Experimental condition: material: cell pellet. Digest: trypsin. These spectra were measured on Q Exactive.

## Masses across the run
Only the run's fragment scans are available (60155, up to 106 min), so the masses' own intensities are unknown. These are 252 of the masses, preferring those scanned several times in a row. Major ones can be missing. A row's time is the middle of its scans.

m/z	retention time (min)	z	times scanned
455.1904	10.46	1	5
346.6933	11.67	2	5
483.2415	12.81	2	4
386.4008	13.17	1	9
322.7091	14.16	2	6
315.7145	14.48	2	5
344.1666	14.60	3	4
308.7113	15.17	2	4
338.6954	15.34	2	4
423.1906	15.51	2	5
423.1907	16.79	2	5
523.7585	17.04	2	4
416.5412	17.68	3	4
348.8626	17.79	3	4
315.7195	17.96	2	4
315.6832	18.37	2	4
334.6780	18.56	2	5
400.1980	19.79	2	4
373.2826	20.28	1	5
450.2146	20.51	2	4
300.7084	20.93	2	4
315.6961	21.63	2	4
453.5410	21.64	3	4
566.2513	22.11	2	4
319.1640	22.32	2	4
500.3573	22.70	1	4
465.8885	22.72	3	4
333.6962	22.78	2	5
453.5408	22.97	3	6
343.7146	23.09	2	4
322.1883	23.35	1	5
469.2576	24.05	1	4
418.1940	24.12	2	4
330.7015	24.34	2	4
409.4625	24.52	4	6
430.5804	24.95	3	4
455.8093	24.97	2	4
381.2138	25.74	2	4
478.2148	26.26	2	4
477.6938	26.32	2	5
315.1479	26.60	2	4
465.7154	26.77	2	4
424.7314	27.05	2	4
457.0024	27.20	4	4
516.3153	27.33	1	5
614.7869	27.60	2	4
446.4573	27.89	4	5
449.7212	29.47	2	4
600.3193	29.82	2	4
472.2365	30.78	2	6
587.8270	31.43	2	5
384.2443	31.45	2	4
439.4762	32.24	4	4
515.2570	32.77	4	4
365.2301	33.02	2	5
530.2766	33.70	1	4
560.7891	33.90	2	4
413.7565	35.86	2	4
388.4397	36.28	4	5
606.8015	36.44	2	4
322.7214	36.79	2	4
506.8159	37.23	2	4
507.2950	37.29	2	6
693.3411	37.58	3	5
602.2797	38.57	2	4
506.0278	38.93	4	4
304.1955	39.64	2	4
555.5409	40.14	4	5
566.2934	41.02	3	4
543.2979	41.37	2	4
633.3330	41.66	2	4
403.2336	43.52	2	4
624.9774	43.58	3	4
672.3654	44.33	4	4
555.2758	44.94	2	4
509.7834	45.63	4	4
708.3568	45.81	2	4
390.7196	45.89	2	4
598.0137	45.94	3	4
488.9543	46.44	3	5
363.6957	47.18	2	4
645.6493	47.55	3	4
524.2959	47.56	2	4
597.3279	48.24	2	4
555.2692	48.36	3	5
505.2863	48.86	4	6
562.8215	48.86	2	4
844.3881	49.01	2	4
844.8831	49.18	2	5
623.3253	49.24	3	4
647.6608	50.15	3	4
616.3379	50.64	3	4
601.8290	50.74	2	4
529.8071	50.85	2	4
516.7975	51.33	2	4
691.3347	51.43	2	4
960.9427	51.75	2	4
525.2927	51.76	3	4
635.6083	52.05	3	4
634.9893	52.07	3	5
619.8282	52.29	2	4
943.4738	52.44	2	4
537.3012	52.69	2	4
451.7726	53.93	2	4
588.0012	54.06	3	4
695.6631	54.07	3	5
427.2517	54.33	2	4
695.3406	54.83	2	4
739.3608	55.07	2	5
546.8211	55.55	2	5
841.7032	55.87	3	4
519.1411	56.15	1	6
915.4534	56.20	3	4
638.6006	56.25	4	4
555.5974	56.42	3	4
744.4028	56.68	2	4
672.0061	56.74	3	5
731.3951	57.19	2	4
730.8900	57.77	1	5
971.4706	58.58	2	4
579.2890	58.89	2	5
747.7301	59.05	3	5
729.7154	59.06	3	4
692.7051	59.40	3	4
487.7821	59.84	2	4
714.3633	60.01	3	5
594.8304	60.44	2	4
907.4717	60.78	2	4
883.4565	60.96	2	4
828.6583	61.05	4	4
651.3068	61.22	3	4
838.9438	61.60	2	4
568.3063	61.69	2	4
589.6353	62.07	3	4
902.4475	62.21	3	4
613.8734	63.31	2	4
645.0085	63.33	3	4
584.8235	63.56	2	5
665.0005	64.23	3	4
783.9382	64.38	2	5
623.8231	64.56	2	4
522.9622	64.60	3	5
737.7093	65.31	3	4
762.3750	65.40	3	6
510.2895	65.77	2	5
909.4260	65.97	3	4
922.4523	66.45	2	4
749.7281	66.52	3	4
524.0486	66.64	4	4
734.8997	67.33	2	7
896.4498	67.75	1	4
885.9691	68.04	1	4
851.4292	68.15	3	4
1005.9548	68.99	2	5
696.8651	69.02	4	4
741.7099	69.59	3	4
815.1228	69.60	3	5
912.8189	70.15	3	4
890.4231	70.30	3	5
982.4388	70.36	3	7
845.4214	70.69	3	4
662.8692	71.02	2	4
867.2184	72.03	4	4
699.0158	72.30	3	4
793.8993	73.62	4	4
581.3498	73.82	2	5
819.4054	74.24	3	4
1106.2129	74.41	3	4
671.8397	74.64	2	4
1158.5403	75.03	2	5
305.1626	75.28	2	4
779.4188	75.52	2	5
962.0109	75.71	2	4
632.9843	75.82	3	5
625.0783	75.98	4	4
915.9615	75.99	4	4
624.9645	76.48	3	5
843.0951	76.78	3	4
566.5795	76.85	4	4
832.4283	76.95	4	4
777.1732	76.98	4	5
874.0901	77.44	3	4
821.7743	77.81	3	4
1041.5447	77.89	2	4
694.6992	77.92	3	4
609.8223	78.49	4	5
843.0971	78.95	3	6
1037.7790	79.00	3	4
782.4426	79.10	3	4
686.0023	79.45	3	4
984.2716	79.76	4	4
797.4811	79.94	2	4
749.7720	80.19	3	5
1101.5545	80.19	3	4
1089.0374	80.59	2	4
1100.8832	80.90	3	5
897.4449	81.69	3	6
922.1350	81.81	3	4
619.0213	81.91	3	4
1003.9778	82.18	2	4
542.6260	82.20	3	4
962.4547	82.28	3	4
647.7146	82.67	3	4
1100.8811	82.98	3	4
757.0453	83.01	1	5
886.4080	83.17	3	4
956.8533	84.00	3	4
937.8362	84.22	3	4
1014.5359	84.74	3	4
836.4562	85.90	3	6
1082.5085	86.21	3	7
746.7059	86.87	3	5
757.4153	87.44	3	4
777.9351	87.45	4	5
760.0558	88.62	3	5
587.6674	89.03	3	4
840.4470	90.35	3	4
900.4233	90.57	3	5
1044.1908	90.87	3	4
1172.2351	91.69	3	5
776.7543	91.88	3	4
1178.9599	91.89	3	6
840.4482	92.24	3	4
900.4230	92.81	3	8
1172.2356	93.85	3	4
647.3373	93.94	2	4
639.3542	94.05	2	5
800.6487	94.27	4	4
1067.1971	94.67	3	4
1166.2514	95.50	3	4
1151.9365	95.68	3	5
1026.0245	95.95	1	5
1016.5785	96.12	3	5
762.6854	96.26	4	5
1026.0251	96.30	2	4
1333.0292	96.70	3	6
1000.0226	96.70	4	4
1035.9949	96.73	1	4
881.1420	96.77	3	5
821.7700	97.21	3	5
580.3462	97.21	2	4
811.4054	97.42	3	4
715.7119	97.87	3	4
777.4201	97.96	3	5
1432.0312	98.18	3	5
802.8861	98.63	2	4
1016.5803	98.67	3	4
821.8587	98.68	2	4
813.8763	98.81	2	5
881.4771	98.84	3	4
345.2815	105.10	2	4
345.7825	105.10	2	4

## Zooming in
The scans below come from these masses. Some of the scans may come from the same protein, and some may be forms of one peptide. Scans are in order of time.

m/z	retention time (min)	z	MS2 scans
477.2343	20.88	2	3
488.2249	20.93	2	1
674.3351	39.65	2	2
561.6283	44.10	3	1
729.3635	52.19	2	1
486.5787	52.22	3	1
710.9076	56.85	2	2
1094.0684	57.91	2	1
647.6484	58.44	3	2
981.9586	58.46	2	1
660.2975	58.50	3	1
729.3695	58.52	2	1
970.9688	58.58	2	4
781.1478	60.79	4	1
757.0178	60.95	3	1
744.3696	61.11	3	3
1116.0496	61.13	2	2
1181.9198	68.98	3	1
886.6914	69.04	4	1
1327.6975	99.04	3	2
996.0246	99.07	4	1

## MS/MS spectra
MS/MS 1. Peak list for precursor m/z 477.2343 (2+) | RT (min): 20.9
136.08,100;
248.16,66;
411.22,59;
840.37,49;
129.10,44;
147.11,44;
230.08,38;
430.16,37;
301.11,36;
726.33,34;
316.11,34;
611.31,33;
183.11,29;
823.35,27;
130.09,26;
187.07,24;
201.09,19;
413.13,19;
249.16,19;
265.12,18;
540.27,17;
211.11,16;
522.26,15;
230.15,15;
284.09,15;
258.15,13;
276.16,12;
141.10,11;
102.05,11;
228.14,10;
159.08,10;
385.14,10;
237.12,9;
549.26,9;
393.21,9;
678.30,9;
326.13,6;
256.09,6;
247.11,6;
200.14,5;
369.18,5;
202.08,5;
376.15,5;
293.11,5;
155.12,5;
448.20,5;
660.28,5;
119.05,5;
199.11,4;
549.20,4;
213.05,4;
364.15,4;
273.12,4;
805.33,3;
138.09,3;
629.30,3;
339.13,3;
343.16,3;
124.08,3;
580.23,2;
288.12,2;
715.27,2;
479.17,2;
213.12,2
Peptide call: INDAEYTK (near certain, 99%)
Interpreted peaks: 102.05 is Imm-E, 129.10 is y1-H2O, 130.09 is y1-NH3, 136.08 is Imm-Y, 147.11 is y1, 159.08 is int DA-CO, 187.07 is int DA, 200.14 is a2, 201.09 is int AE, 202.08 is int ND-CO, 211.11 is b2-NH3, 228.14 is b2, 230.08 is int ND, 230.15 is y2-H2O, 237.12 is int YT-CO, 247.11 is int YT-H2O, 248.16 is y2, 265.12 is int YT, 293.11 is int EY, 301.11 is int NDA, 316.11 is int DAE, 326.13 is b3-NH3, 343.16 is b3, 364.15 is int AEY, 393.21 is y3-H2O, 411.22 is y3, 430.16 is int NDAE, 522.26 is y4-H2O, 540.27 is y4, 611.31 is y5, 726.33 is y6, 823.35 is y7-NH3, 840.37 is y7

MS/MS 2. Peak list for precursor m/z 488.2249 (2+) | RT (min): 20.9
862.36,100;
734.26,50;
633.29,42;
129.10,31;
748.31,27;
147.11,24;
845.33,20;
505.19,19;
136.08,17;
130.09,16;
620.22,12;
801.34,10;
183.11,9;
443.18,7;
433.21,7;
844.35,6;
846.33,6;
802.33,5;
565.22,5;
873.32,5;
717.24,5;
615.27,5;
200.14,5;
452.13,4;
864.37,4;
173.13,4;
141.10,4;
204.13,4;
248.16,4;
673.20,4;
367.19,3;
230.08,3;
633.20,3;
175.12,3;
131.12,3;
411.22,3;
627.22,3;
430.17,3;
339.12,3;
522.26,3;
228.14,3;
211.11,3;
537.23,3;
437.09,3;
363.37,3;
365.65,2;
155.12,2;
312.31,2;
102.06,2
Compared with scan 1, the neutral mass is about 21.98 Da heavier. The peaks in common include that scan's b2, y1, y2 and y3. Shifted by that mass: scan 1's y5 to 633.29, y6 to 748.31, y7 to 862.36.
Peptide call: INDAEYTK with a sodium ion in place of a proton (+21.982 Da); the site is not settled (very likely, 90%)
Interpreted peaks: 129.10 is y1-H2O, 130.09 is y1-NH3, 136.08 is Imm-Y, 147.11 is y1, 200.14 is a2, 211.11 is b2-NH3, 228.14 is b2, 230.08 is int ND, 248.16 is y2, 365.65 is y6-H2O++, 411.22 is y3, 537.23 is a5, 565.22 is b5, 615.27 is y5-H2O, 633.29 is y5, 748.31 is y6, 844.35 is y7-H2O, 845.33 is y7-NH3, 862.36 is y7

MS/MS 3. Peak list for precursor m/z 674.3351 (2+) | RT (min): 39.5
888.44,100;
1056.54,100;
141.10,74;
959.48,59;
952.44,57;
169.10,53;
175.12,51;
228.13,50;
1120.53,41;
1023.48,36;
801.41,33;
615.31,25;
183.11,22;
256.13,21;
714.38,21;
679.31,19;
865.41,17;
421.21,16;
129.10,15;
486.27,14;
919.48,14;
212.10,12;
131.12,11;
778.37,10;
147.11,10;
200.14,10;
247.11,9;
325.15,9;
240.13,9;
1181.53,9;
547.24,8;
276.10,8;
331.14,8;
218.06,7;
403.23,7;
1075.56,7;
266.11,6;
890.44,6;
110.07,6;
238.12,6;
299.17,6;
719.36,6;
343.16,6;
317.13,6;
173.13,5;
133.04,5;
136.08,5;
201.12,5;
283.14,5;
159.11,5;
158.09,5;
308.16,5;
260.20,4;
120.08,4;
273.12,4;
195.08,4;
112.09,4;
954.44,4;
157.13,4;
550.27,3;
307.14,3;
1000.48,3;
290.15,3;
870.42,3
Peptide call: INPASSVEM[Oxidation]IDR (near certain, 99%)
Interpreted peaks: 112.09 is Imm-R-NH3, 158.09 is y1-NH3, 175.12 is y1, 200.14 is a2, 228.13 is b2, 238.12 is int PAS-H2O, 256.13 is int PAS, 273.12 is y2-NH3, 283.14 is int NPA, 290.15 is y2, 308.16 is b3-NH3, 343.16 is int PASS, 403.23 is y3, 486.27 is y4-CH4SO, 550.27 is y4, 615.31 is y5-CH4SO, 679.31 is y5, 714.38 is y6-CH4SO, 778.37 is y6, 801.41 is y7-CH4SO, 865.41 is y7, 888.44 is y8-CH4SO, 952.44 is y8, 959.48 is y9-CH4SO, 1023.48 is y9, 1056.54 is y10-CH4SO, 1120.53 is y10
Probable second peptide in the scan: IC[Carbamidomethyl]GVTVTDENLK (2+, m/z 674.85): 147.11 is y1, 260.20 is y2, 331.14 is b3, 719.36 is y6, 919.48 is y8, 1075.56 is y10

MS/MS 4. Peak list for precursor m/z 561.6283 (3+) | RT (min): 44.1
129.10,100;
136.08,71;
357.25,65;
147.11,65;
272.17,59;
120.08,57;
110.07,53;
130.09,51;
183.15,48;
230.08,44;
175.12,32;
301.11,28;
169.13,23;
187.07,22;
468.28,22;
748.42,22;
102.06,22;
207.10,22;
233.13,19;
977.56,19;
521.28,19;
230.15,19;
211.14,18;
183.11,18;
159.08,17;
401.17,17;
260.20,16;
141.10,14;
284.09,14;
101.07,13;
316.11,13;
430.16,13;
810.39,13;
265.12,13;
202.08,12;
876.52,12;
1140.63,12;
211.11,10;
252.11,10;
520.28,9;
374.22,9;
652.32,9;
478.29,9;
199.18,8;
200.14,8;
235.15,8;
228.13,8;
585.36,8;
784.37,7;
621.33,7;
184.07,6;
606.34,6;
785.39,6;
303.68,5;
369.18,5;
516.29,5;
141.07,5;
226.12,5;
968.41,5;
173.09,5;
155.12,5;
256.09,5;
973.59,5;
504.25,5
Relative to scan 1, this peptide measures about 729.41 Da heavier. Shared peaks include scan 1's b2 and y1. Shifted by that mass: scan 1's y2 to 977.56 (y8 here), y3 to 1140.63 (y9 here).
Peptide call: INDAEYTKYVEPIK (near certain, 99%)
Interpreted peaks: 102.06 is Imm-E, 129.10 is y1-H2O, 130.09 is y1-NH3, 136.08 is Imm-Y, 147.11 is y1, 200.14 is a2, 211.11 is b2-NH3, 228.13 is b2, 260.20 is y2, 301.11 is int NDA, 316.11 is int DAE, 357.25 is y3, 430.16 is int NDAE, 468.28 is y4-H2O, 520.28 is int KYVE, 585.36 is y5, 748.42 is y6, 876.52 is y7, 977.56 is y8, 1140.63 is y9
Probable second peptide in the scan: M[Oxidation]IINHNMSAMFAQR (3+, m/z 560.60): 175.12 is y1, 374.22 is y3, 521.28 is y4, 652.32 is y5, 810.39 is y7

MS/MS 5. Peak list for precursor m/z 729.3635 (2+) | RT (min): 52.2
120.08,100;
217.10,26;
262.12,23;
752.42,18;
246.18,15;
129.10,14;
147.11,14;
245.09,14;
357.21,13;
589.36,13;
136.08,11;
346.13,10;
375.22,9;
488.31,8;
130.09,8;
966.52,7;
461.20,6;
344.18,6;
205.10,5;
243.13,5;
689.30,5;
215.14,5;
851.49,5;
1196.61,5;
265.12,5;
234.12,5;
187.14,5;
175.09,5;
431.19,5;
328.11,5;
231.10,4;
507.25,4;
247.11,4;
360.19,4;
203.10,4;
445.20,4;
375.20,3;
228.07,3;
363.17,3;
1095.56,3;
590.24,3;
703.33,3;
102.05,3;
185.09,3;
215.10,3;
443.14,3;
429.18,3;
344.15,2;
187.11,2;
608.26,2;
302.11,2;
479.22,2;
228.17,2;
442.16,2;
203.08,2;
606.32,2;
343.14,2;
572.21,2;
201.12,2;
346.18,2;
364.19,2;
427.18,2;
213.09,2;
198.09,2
Peptide call: FNTEDVYTIEVK (near certain, 99%)
Interpreted peaks: 102.05 is Imm-E, 120.08 is Imm-F, 129.10 is y1-H2O, 130.09 is y1-NH3, 136.08 is Imm-Y, 147.11 is y1, 187.11 is int DV-CO, 187.14 is int TI-CO, 203.10 is int TE-CO, 213.09 is int TE-H2O, 215.10 is int DV, 215.14 is int TI, 228.17 is y2-H2O, 231.10 is int TE, 234.12 is a2, 243.13 is int IE, 245.09 is b2-NH3, 246.18 is y2, 247.11 is int YT-H2O, 262.12 is b2, 265.12 is int YT, 328.11 is int TED-H2O, 344.15 is int EDV, 344.18 is int TIE, 346.13 is int TED, 346.18 is int VYT-H2O, 357.21 is y3-H2O, 363.17 is b3, 364.19 is int VYT, 375.22 is y3, 445.20 is int TEDV, 479.22 is int DVYT, 488.31 is y4, 507.25 is int YTIE, 589.36 is y5, 752.42 is y6, 851.49 is y7, 966.52 is y8, 1095.56 is y9, 1196.61 is y10

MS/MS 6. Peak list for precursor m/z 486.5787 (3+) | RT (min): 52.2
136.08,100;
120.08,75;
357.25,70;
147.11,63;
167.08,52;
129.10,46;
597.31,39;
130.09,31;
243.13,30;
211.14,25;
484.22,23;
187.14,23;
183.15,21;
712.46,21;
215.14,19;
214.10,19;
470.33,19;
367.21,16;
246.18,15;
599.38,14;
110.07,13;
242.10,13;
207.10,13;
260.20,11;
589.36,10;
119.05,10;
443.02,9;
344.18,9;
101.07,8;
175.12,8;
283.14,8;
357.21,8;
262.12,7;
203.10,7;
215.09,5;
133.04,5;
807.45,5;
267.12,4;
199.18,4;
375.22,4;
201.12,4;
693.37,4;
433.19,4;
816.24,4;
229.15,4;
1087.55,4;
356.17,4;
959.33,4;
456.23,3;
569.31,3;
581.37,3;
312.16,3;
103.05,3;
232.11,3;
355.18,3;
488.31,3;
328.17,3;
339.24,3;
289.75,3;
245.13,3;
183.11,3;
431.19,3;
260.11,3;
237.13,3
The same neutral mass as scan 5, in a different charge state and at about the same time. Shared peaks include scan 5's b2, y1, y2, y3, y4 and y5.
Peptide call: FNTEDVYTIEVK (near certain, 99%)
Interpreted peaks: 120.08 is Imm-F, 129.10 is y1-H2O, 130.09 is y1-NH3, 136.08 is Imm-Y, 147.11 is y1, 229.15 is y2-NH3, 246.18 is y2, 262.12 is b2, 344.18 is int TIE, 357.21 is y3-H2O, 375.22 is y3, 488.31 is y4, 589.36 is y5
Probable second peptide in the scan: QMLELPLK (2+, m/z 486.28): 260.11 is b2, 260.20 is y2, 357.25 is y3, 470.33 is y4, 599.38 is y5, 712.46 is y6

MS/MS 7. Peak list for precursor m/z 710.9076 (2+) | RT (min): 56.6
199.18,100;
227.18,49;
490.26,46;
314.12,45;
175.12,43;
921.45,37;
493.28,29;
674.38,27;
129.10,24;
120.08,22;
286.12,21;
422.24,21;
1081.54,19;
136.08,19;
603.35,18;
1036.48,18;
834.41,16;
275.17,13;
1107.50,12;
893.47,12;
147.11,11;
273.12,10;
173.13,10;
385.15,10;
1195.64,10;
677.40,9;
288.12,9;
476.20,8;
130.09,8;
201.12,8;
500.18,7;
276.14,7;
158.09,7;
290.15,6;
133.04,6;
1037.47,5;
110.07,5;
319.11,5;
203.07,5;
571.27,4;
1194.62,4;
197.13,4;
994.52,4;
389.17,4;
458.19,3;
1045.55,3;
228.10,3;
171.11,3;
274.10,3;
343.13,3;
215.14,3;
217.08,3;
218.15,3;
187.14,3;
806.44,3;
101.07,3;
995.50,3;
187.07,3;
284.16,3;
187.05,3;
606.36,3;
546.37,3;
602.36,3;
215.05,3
Peptide call: IIISTSEAIAFGAK (near certain, 99%)
Interpreted peaks: 120.08 is Imm-F, 129.10 is y1-H2O, 130.09 is y1-NH3, 147.11 is y1, 199.18 is a2, 201.12 is y2-NH3, 218.15 is y2, 227.18 is b2, 275.17 is y3, 276.14 is int AFG, 288.12 is int SEA, 389.17 is int TSEA, 422.24 is y4, 493.28 is y5, 606.36 is y6, 677.40 is y7, 806.44 is y8, 893.47 is y9, 994.52 is y10, 1081.54 is y11, 1194.62 is y12

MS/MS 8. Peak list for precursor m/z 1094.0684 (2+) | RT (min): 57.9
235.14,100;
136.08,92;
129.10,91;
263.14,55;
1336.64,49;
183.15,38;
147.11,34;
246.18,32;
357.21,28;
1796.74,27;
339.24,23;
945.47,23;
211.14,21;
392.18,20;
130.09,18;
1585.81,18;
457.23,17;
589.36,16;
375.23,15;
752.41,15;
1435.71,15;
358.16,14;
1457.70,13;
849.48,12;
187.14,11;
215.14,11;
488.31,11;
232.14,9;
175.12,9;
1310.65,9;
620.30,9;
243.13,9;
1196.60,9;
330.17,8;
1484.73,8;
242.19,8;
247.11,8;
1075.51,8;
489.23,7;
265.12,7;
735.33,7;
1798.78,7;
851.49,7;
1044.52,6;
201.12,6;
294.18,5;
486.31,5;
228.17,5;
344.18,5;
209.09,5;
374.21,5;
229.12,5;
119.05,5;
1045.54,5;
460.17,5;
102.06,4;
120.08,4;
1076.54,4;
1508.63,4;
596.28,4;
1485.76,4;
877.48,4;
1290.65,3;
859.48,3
Relative to scan 6, this peptide measures about 729.41 Da heavier. Recurring here: scan 6's y1, y2, y3, y4 and y5.
Peptide call: YVEPIKFNTEDVYTIEVK (near certain, 99%)
Interpreted peaks: 102.06 is Imm-E, 120.08 is Imm-F, 129.10 is y1-H2O, 130.09 is y1-NH3, 136.08 is Imm-Y, 147.11 is y1, 183.15 is int PI-CO, 187.14 is int TI-CO, 201.12 is int VE-CO, 211.14 is int PI, 215.14 is int TI, 228.17 is y2-H2O, 229.12 is int VE, 235.14 is a2, 242.19 is int IK, 243.13 is int IE, 246.18 is y2, 247.11 is int YT-H2O, 263.14 is b2, 265.12 is int YT, 339.24 is int PIK, 344.18 is int TIE, 357.21 is y3-H2O, 375.23 is y3, 392.18 is b3, 460.17 is int NTED, 486.31 is int PIKF, 488.31 is y4, 489.23 is b4, 589.36 is y5, 752.41 is y6, 851.49 is y7, 859.48 is b7-H2O, 877.48 is b7, 1196.60 is y10, 1310.65 is y11, 1336.64 is b11, 1435.71 is b12, 1457.70 is y12, 1585.81 is y13

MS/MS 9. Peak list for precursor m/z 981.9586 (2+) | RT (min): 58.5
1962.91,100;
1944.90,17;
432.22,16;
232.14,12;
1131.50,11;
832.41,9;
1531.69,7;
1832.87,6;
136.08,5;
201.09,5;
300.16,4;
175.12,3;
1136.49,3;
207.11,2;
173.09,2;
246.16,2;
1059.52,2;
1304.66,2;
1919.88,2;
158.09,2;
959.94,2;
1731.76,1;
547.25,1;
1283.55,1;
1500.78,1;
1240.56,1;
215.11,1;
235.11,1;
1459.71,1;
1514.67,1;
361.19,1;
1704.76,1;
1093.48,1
Peptide call: unassigned

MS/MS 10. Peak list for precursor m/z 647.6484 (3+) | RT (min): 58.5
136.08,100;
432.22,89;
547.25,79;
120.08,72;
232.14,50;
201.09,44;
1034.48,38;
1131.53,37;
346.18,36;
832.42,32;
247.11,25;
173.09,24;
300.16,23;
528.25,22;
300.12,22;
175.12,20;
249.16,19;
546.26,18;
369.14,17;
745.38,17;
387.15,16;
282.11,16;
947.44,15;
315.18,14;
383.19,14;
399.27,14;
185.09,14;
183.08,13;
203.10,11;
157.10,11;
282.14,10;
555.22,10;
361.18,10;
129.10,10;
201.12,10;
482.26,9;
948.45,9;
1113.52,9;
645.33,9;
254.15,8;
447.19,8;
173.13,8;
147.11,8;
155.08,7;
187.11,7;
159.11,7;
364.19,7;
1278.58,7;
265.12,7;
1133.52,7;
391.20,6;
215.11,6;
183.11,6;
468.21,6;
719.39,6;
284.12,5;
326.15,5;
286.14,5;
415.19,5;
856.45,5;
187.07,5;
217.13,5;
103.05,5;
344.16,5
Peptide call: EAVYTVFPSDSVVDAEGR (near certain, 99%)
Interpreted peaks: 120.08 is Imm-F, 136.08 is Imm-Y, 157.10 is int PS-CO, 159.11 is int SV-CO, 173.09 is a2, 173.13 is int TV-CO, 175.12 is y1, 183.08 is b2-H2O, 183.11 is int TV-H2O, 185.09 is int PS, 187.07 is int DA, 187.11 is int SV, 201.09 is b2, 201.12 is int TV, 215.11 is y2-NH3, 232.14 is y2, 247.11 is int YT-H2O, 265.12 is int YT, 282.11 is int PSD-H2O, 282.14 is b3-H2O, 286.14 is int VDA, 300.12 is int PSD, 300.16 is b3, 344.16 is y3-NH3, 361.18 is y3, 364.19 is y7-H2O++, 387.15 is int PSDS, 415.19 is y4-NH3, 432.22 is y4, 447.19 is int FPSD, 546.26 is b5-H2O, 547.25 is y5, 645.33 is b6-H2O, 745.38 is y7, 832.42 is y8, 947.44 is y9, 1034.48 is y10, 1113.52 is y11-H2O, 1131.53 is y11

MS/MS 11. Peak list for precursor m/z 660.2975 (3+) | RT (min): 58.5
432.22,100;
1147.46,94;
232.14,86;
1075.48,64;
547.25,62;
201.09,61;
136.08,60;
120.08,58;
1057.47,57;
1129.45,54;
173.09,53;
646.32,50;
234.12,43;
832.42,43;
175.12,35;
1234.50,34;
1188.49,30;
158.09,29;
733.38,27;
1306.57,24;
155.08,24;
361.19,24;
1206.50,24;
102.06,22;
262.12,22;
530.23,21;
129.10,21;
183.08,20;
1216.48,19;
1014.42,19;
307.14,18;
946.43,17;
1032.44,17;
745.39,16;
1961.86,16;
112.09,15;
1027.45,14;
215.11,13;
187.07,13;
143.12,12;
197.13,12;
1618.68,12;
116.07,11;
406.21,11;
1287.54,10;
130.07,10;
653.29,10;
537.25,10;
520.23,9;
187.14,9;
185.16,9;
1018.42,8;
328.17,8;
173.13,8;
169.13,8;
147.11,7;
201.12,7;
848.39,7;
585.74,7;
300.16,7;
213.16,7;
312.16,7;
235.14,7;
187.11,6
Relative to scan 10, this peptide measures about 37.95 Da heavier. The peaks in common include scan 10's b3, y1, y2, y3, y4, y5, y7 and y8.
Peptide call: EAVYTVFPSDSVVDAEGR, carrying a calcium ion in place of two protons (+37.947 Da) at an undetermined site (very likely, 90%)
Interpreted peaks: 102.06 is a1, 112.09 is Imm-R-NH3, 120.08 is Imm-F, 136.08 is Imm-Y, 158.09 is y1-NH3, 173.09 is a2, 173.13 is int TV-CO, 175.12 is y1, 183.08 is b2-H2O, 187.07 is int DA, 187.11 is int SV, 201.09 is b2, 201.12 is int TV, 215.11 is y2-NH3, 232.14 is y2, 300.16 is b3, 361.19 is y3, 432.22 is y4, 547.25 is y5, 646.32 is y6, 745.39 is y7, 832.42 is y8, 1129.45 is b10-H2O, 1147.46 is b10, 1206.50 is a11, 1216.48 is b11-H2O, 1234.50 is b11

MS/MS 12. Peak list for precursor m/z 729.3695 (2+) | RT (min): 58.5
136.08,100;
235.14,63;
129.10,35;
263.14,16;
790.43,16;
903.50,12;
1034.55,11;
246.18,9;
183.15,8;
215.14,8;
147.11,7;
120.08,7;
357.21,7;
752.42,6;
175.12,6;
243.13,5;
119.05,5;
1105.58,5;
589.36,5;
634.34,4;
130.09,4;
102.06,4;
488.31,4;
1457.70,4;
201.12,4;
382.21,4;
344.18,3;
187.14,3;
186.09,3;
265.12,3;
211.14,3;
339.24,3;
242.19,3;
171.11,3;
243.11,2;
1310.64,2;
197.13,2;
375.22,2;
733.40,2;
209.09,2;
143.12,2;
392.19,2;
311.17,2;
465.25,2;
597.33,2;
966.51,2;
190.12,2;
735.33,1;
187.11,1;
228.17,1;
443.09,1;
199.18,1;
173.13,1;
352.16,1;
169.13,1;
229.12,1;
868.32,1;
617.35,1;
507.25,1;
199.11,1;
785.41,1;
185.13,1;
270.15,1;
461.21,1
The same neutral mass as scan 6, in a different charge state, but 6 min later. Shared peaks include scan 6's y1, y2, y3, y4 and y5.
Peptide call: FNTEDVYTIEVK (very likely, 90%)
Interpreted peaks: 102.06 is Imm-E, 120.08 is Imm-F, 129.10 is y1-H2O, 130.09 is y1-NH3, 136.08 is Imm-Y, 147.11 is y1, 228.17 is y2-H2O, 246.18 is y2, 344.18 is int TIE, 357.21 is y3-H2O, 375.22 is y3, 488.31 is y4, 507.25 is int YTIE, 589.36 is y5, 752.42 is y6, 966.51 is y8, 1310.64 is y11

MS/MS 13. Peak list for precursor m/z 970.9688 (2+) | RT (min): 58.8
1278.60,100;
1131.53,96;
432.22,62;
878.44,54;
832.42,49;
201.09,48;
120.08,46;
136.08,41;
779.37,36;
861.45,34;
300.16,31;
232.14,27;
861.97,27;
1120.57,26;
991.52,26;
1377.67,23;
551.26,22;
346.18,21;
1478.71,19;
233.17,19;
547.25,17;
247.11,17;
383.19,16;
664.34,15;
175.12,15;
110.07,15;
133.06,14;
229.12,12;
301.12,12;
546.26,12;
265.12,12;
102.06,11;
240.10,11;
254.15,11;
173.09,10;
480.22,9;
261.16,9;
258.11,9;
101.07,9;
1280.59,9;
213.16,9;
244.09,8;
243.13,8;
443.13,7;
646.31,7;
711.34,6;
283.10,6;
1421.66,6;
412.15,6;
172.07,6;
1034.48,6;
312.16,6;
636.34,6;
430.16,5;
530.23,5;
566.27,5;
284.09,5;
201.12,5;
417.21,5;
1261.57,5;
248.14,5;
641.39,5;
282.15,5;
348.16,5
The same neutral mass as scan 10, in a different charge state and at about the same time. The peaks in common include scan 10's b3, y1, y2, y4, y5, y8, y10 and y11.
Peptide call: EAVYTVFPSDSVVDAEGR (near certain, 99%)
Interpreted peaks: 102.06 is a1, 120.08 is Imm-F, 136.08 is Imm-Y, 173.09 is a2, 175.12 is y1, 201.09 is b2, 201.12 is int TV, 232.14 is y2, 240.10 is int AEG-H2O, 247.11 is int YT-H2O, 258.11 is int AEG, 265.12 is int YT, 282.15 is b3-H2O, 300.16 is b3, 432.22 is y4, 530.23 is y5-NH3, 546.26 is b5-H2O, 547.25 is y5, 566.27 is y11++, 646.31 is y6, 832.42 is y8, 1034.48 is y10, 1131.53 is y11, 1261.57 is y12-NH3, 1278.60 is y12, 1377.67 is y13, 1478.71 is y14

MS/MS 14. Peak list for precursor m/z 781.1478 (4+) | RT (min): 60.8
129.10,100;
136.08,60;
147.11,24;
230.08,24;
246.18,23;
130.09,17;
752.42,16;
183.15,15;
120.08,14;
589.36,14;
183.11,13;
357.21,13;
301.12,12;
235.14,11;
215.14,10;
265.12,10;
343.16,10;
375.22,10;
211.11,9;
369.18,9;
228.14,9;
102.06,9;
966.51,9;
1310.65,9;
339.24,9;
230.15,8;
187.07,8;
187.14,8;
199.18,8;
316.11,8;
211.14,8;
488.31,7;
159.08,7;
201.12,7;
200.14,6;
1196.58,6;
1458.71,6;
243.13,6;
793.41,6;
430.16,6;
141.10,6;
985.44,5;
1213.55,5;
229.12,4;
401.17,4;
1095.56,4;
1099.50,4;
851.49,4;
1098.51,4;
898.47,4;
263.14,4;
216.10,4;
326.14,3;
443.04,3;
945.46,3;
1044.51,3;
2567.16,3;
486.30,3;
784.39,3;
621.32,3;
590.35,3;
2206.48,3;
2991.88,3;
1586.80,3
Compared with scan 8, the neutral mass is about 934.44 Da heavier. Recurring here: that scan's y1, y2, y3, y4, y5, y6, y7 and y11.
Peptide call: INDAEYTKYVEPIKFNTEDVYTIEVK (near certain, 99%)
Interpreted peaks: 102.06 is Imm-E, 120.08 is Imm-F, 129.10 is y1-H2O, 130.09 is y1-NH3, 136.08 is Imm-Y, 147.11 is y1, 159.08 is int DA-CO, 183.15 is int PI-CO, 187.07 is int DA, 187.14 is int TI-CO, 200.14 is a2, 201.12 is int VE-CO, 211.11 is b2-NH3, 211.14 is int PI, 215.14 is int TI, 216.10 is int NT, 228.14 is b2, 229.12 is int VE, 230.08 is int ND, 230.15 is int TK, 235.14 is int YV-CO, 243.13 is int IE, 246.18 is y2, 263.14 is int YV, 265.12 is int YT, 301.12 is int NDA, 316.11 is int DAE, 326.14 is b3-NH3, 339.24 is int PIK, 343.16 is b3, 357.21 is y3-H2O, 375.22 is y3, 430.16 is int NDAE, 486.30 is int PIKF, 488.31 is y4, 589.36 is y5, 752.42 is y6, 784.39 is y13-H2O++, 793.41 is y13++, 851.49 is y7, 898.47 is y15++, 966.51 is y8, 1095.56 is y9, 1098.51 is b9, 1310.65 is y11

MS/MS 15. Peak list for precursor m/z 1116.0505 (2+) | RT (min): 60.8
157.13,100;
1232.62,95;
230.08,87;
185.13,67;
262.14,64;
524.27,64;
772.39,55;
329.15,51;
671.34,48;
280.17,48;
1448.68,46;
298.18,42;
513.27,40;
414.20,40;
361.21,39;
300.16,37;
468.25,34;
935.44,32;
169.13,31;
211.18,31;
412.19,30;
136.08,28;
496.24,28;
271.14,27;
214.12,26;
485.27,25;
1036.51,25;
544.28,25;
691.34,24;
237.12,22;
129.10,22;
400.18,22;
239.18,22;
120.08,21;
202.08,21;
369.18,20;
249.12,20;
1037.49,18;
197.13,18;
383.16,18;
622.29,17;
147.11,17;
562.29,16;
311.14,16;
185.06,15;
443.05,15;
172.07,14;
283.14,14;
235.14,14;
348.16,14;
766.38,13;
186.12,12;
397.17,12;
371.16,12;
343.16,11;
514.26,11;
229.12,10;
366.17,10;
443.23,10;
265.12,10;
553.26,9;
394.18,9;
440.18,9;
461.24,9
Peptide call: AIDNVGNVSEPVTYTFYVDK (near certain, 99%)
Interpreted peaks: 120.08 is Imm-F, 129.10 is y1-H2O, 136.08 is Imm-Y, 147.11 is y1, 157.13 is a2, 169.13 is int PV-CO, 172.07 is int GN, 185.13 is b2, 186.12 is int NV-CO, 197.13 is int PV, 202.08 is int DN-CO, 214.12 is int NV, 229.12 is int ID, 230.08 is int DN, 237.12 is int TY-CO, 249.12 is int TF, 262.14 is y2, 265.12 is int TY, 271.14 is int NVG, 280.17 is int PVT-H2O, 283.14 is int FY-CO, 298.18 is int PVT, 300.16 is b3, 311.14 is int FY, 329.15 is int DNV, 343.16 is int IDN, 348.16 is int TYT-H2O, 361.21 is y3, 366.17 is int TYT, 394.18 is int YTF-H2O, 397.17 is b4-NH3, 412.19 is int YTF, 414.20 is b4, 461.24 is int PVTY, 485.27 is a5, 496.24 is b5-NH3, 513.27 is b5, 524.27 is y4, 553.26 is b6-NH3, 562.29 is int PVTYT, 671.34 is y5, 766.38 is b8-NH3, 772.39 is y6, 935.44 is y7, 1036.51 is y8, 1232.62 is y10, 1448.68 is y12

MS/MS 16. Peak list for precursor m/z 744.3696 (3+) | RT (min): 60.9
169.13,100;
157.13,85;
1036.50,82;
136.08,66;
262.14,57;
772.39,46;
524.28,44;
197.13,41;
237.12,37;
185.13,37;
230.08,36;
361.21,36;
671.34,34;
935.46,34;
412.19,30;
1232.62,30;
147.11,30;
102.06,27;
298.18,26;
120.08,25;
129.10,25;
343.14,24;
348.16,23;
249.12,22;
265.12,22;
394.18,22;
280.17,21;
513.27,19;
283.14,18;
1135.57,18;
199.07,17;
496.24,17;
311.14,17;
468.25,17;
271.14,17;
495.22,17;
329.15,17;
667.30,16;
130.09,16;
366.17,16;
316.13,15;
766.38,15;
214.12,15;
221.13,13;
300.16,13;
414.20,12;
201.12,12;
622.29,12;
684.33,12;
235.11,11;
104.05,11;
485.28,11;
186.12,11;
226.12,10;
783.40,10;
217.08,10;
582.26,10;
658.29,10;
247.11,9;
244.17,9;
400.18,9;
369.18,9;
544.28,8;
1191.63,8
Same neutral mass as scan 15, in a different charge state and at about the same time. Recurring here: that scan's y2, y3, y4, y5, y6, y7, y8 and y10.
Peptide call: AIDNVGNVSEPVTYTFYVDK (near certain, 99%)
Interpreted peaks: 102.06 is Imm-E, 120.08 is Imm-F, 129.10 is y1-H2O, 130.09 is y1-NH3, 136.08 is Imm-Y, 147.11 is y1, 157.13 is a2, 169.13 is int PV-CO, 185.13 is b2, 186.12 is int NV-CO, 197.13 is int PV, 199.07 is int SE-H2O, 201.12 is int VT, 214.12 is int NV, 217.08 is int SE, 221.13 is int TF-CO, 230.08 is int DN, 237.12 is int TY-CO, 247.11 is int TY-H2O, 249.12 is int TF, 262.14 is y2, 265.12 is int TY, 271.14 is int NVG, 280.17 is int PVT-H2O, 283.14 is int FY-CO, 298.18 is int PVT, 300.16 is b3, 311.14 is int FY, 329.15 is int DNV, 348.16 is int TYT-H2O, 361.21 is y3, 366.17 is int TYT, 394.18 is int YTF-H2O, 412.19 is int YTF, 414.20 is b4, 485.28 is a5, 496.24 is b5-NH3, 513.27 is b5, 524.28 is y4, 667.30 is b7-NH3, 671.34 is y5, 684.33 is b7, 766.38 is b8-NH3, 772.39 is y6, 783.40 is b8, 935.46 is y7, 1036.50 is y8, 1135.57 is y9, 1232.62 is y10

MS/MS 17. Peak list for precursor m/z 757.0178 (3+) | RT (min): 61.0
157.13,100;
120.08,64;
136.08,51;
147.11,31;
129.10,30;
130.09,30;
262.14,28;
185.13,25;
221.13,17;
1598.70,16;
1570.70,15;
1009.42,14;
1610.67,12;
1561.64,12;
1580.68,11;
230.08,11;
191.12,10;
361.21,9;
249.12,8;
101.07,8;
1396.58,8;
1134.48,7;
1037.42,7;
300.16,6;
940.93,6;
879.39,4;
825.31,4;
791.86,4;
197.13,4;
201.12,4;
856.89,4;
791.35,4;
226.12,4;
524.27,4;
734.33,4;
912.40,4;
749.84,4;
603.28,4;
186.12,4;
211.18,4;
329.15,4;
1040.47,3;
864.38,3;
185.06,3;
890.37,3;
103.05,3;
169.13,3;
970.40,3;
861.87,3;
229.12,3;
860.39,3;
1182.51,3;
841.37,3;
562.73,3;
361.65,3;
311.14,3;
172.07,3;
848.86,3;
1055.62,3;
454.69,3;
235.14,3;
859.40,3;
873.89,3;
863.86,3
Peptide call: AIDNVGNVSEPVTYTFYVDK with a calcium ion in place of two protons (+37.947 Da); the site is not settled (toss-up, 40%); none of these (toss-up, 60%)
Interpreted peaks: 120.08 is Imm-F, 129.10 is y1-H2O, 130.09 is y1-NH3, 136.08 is Imm-Y, 147.11 is y1, 157.13 is a2, 169.13 is int PV-CO, 172.07 is int GN, 185.13 is b2, 197.13 is int PV, 201.12 is int VT, 221.13 is int TF-CO, 249.12 is int TF, 262.14 is y2, 311.14 is int FY, 361.21 is y3, 524.27 is y4, 890.37 is b9-H2O, 1009.42 is a10, 1037.42 is b10, 1134.48 is b11, 1570.70 is a15, 1580.68 is b15-H2O, 1598.70 is b15

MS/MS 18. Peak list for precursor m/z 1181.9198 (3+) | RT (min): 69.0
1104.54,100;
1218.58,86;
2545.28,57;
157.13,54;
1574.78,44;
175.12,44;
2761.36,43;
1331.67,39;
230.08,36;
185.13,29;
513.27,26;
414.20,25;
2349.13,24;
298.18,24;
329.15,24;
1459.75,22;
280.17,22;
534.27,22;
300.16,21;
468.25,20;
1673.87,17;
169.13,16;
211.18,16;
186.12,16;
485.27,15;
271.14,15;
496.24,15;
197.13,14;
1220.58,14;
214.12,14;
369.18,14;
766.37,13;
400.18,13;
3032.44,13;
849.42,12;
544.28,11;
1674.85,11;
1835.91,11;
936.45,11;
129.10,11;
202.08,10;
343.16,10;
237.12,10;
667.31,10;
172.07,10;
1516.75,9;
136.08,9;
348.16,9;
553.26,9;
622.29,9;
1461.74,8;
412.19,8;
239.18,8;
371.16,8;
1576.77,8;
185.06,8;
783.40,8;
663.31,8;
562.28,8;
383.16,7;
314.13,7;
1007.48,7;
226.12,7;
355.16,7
Relative to scan 16, this peptide measures about 1312.65 Da heavier. Shared peaks include that scan's b2, b3, b4, b5 and b8. Shifted by that mass: scan 16's y1 to 1459.75 (y13 here), y2 to 1574.78 (y14 here), y3 to 1673.87 (y15 here), y8 to 2349.13 (y20 here), y10 to 2545.28 (y22 here).
Peptide call: AIDNVGNVSEPVTYTFYVDKINPASSVEMIDR (near certain, 99%)
Interpreted peaks: 136.08 is Imm-Y, 157.13 is a2, 169.13 is int PV-CO, 172.07 is int GN, 175.12 is y1, 185.13 is b2, 186.12 is int NV-CO, 197.13 is int PV, 202.08 is int DN-CO, 214.12 is int NV, 230.08 is int DN, 271.14 is int NVG, 280.17 is int PVT-H2O, 298.18 is int PVT, 300.16 is b3, 314.13 is int SEP, 329.15 is int DNV, 343.16 is int IDN, 412.19 is int YTF, 414.20 is b4, 485.27 is a5, 496.24 is b5-NH3, 513.27 is b5, 534.27 is y4, 553.26 is b6-NH3, 663.31 is y5, 667.31 is b7-NH3, 766.37 is b8-NH3, 783.40 is b8, 849.42 is y7, 936.45 is y8, 1007.48 is y9, 1104.54 is y10, 1218.58 is y11, 1331.67 is y12, 1459.75 is y13, 1574.78 is y14, 1673.87 is y15, 2349.13 is y20, 2545.28 is y22, 2761.36 is y24

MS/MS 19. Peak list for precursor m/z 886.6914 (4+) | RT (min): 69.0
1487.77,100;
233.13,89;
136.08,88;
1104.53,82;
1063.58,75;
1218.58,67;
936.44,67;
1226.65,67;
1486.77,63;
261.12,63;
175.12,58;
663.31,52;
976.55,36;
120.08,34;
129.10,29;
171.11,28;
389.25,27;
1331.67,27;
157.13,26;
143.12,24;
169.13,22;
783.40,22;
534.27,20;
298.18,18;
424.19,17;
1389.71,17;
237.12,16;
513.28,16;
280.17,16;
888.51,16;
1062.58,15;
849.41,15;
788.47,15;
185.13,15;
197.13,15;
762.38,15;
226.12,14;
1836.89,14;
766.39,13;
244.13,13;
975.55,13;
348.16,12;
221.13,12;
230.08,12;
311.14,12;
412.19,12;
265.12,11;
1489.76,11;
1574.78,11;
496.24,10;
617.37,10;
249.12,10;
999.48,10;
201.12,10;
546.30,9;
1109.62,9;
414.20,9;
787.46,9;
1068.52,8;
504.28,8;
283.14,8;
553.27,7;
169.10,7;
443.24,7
The same neutral mass as scan 18, in a different charge state and at about the same time. Shared peaks include scan 18's y4, y5, y7, y8, y10, y11, y12 and y14.
Peptide call: AIDNVGNVSEPVTYTFYVDKINPASSVEMIDR (near certain, 99%)
Interpreted peaks: 120.08 is Imm-F, 136.08 is Imm-Y, 157.13 is a2, 169.10 is int PA, 169.13 is int PV-CO, 175.12 is y1, 185.13 is b2, 197.13 is int PV, 201.12 is int VT, 221.13 is int TF-CO, 230.08 is int DN, 237.12 is int TY-CO, 244.13 is int DK, 249.12 is int TF, 265.12 is int TY, 280.17 is int PVT-H2O, 283.14 is int FY-CO, 298.18 is int PVT, 311.14 is int FY, 412.19 is int YTF, 414.20 is b4, 496.24 is b5-NH3, 534.27 is y4, 553.27 is b6-NH3, 663.31 is y5, 762.38 is y6, 783.40 is b8, 849.41 is y7, 936.44 is y8, 999.48 is b10, 1104.53 is y10, 1218.58 is y11, 1331.67 is y12, 1574.78 is y14, 1836.89 is y16

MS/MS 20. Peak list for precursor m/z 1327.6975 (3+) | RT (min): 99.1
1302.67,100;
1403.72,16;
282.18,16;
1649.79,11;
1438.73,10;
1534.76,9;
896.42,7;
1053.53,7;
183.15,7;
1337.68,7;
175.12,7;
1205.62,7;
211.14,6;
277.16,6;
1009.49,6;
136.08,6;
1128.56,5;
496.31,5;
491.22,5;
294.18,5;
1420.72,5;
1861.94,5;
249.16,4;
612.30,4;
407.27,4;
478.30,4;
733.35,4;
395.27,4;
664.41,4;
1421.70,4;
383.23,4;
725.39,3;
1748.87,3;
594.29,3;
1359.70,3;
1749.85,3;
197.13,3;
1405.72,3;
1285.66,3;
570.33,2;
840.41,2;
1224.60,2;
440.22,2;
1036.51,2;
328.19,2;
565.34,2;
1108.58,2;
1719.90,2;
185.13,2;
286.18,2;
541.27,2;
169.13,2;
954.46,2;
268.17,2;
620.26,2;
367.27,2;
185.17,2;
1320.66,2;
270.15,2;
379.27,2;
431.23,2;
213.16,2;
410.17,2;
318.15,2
Peptide call: LYYTALDNVGNLTPIALTSVIVDMTPPVIYLENSDR (near certain, 99%)
Interpreted peaks: 136.08 is Imm-Y, 169.13 is int PV-CO, 175.12 is y1, 183.15 is int PI-CO, 185.13 is int AL, 185.17 is int VI-CO, 197.13 is int PV, 211.14 is int PI, 213.16 is int VI, 249.16 is a2, 268.17 is int TAL-H2O, 277.16 is b2, 282.18 is int PIA, 286.18 is int TAL, 294.18 is int PPV, 328.19 is int IVD, 383.23 is int TPIA, 395.27 is int PIAL, 407.27 is int PPVI, 440.22 is b3, 491.22 is y4, 496.31 is int PIALT, 541.27 is b4, 570.33 is int PPVIY, 594.29 is b5-H2O, 612.30 is b5, 620.26 is y5, 725.39 is b6, 733.35 is y6, 840.41 is b7, 896.42 is y7, 954.46 is b8, 1009.49 is y8, 1036.51 is b9-NH3, 1053.53 is b9, 1205.62 is y10, 1224.60 is b11, 1285.66 is y11-NH3, 1302.67 is y11, 1320.66 is b12-NH3, 1337.68 is b12, 1403.72 is y12, 1420.72 is b13-H2O, 1421.70 is b13-NH3, 1438.73 is b13, 1534.76 is y13, 1649.79 is y14, 1719.90 is b16, 1748.87 is y15, 1861.94 is y16

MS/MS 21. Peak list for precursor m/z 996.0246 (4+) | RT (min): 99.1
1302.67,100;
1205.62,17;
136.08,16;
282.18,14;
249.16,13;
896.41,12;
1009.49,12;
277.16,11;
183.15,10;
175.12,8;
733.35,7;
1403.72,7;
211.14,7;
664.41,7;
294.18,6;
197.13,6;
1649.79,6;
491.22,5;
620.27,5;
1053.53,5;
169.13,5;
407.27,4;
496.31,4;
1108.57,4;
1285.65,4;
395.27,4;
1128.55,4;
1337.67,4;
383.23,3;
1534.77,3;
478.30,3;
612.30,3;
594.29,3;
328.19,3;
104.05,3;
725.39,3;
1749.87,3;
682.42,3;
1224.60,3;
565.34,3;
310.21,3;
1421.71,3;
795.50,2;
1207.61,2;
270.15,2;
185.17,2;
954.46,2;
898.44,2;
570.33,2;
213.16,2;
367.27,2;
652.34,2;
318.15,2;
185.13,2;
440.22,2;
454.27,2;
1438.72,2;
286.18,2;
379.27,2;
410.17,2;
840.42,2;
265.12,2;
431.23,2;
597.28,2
The same neutral mass as scan 20, at another charge and at about the same time. The peaks in common include scan 20's y6, y7, y8, y10, y11, y12, y13 and y14.
Peptide call: LYYTALDNVGNLTPIALTSVIVDMTPPVIYLENSDR (near certain, 99%)
Interpreted peaks: 104.05 is Imm-M, 136.08 is Imm-Y, 169.13 is int PV-CO, 175.12 is y1, 183.15 is int PI-CO, 185.13 is int AL, 185.17 is int VI-CO, 197.13 is int PV, 211.14 is int PI, 213.16 is int VI, 249.16 is a2, 265.12 is int YT, 277.16 is b2, 282.18 is int PIA, 286.18 is int TAL, 294.18 is int PPV, 310.21 is int PVI, 328.19 is int IVD, 383.23 is int TPIA, 395.27 is int PIAL, 407.27 is int PPVI, 440.22 is b3, 491.22 is y4, 496.31 is int PIALT, 570.33 is int PPVIY, 594.29 is b5-H2O, 612.30 is b5, 620.27 is y5, 725.39 is b6, 733.35 is y6, 840.42 is b7, 896.41 is y7, 954.46 is b8, 1009.49 is y8, 1053.53 is b9, 1108.57 is y9, 1205.62 is y10, 1224.60 is b11, 1285.65 is y11-NH3, 1302.67 is y11, 1337.67 is b12, 1403.72 is y12, 1421.71 is b13-NH3, 1438.72 is b13, 1534.77 is y13, 1649.79 is y14

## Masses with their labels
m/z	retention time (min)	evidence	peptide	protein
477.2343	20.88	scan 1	INDAEYTK	Ig-like domain-containing protein (A0A0B7GQT3)
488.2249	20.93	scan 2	INDAEYTK with a sodium ion in place of a proton (+21.982 Da); the site is not settled	Ig-like domain-containing protein (A0A0B7GQT3)
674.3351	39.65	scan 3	INPASSVEM[Oxidation]IDR	Ig-like domain-containing protein (A0A0B7GQT3)
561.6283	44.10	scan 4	INDAEYTKYVEPIK	Ig-like domain-containing protein (A0A0B7GQT3)
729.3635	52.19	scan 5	FNTEDVYTIEVK	Ig-like domain-containing protein (A0A0B7GQT3)
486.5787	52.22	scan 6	FNTEDVYTIEVK	Ig-like domain-containing protein (A0A0B7GQT3)
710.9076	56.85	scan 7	IIISTSEAIAFGAK	Ig-like domain-containing protein (A0A0B7GQT3)
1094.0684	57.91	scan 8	YVEPIKFNTEDVYTIEVK	Ig-like domain-containing protein (A0A0B7GQT3)
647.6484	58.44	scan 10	EAVYTVFPSDSVVDAEGR	Ig-like domain-containing protein (A0A0B7GQT3)
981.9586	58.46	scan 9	unknown	-
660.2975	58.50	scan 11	EAVYTVFPSDSVVDAEGR and a calcium ion in place of two protons (+37.947 Da), position not fixed by the fragments	Ig-like domain-containing protein (A0A0B7GQT3)
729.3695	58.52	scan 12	FNTEDVYTIEVK	Ig-like domain-containing protein (A0A0B7GQT3)
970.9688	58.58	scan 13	EAVYTVFPSDSVVDAEGR	Ig-like domain-containing protein (A0A0B7GQT3)
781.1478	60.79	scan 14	INDAEYTKYVEPIKFNTEDVYTIEVK	Ig-like domain-containing protein (A0A0B7GQT3)
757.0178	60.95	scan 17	AIDNVGNVSEPVTYTFYVDK with a calcium ion in place of two protons (+37.947 Da) (unlocalised) (only a guess)	Ig-like domain-containing protein (A0A0B7GQT3), if the peptide is right
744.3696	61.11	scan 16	AIDNVGNVSEPVTYTFYVDK	Ig-like domain-containing protein (A0A0B7GQT3)
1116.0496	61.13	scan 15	AIDNVGNVSEPVTYTFYVDK	Ig-like domain-containing protein (A0A0B7GQT3)
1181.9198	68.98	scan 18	AIDNVGNVSEPVTYTFYVDKINPASSVEMIDR	Ig-like domain-containing protein (A0A0B7GQT3)
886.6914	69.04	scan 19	AIDNVGNVSEPVTYTFYVDKINPASSVEMIDR	Ig-like domain-containing protein (A0A0B7GQT3)
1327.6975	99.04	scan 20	LYYTALDNVGNLTPIALTSVIVDMTPPVIYLENSDR	Ig-like domain-containing protein (A0A0B7GQT3)
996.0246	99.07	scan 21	LYYTALDNVGNLTPIALTSVIVDMTPPVIYLENSDR	Ig-like domain-containing protein (A0A0B7GQT3)

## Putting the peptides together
- Scans 1, 2, 3, 4, 5, 6, 7, 8, 10, 11, 12, 13, 14, 15, 16, 18, 19, 20 and 21: 11 peptides of Ig-like domain-containing protein (TPHV1_120073, A0A0B7GQT3, Treponema phagedenis). These scans cover residues 191-226, 231-262 and 275-332 of its 392 residues. Scan 17 may belong here too.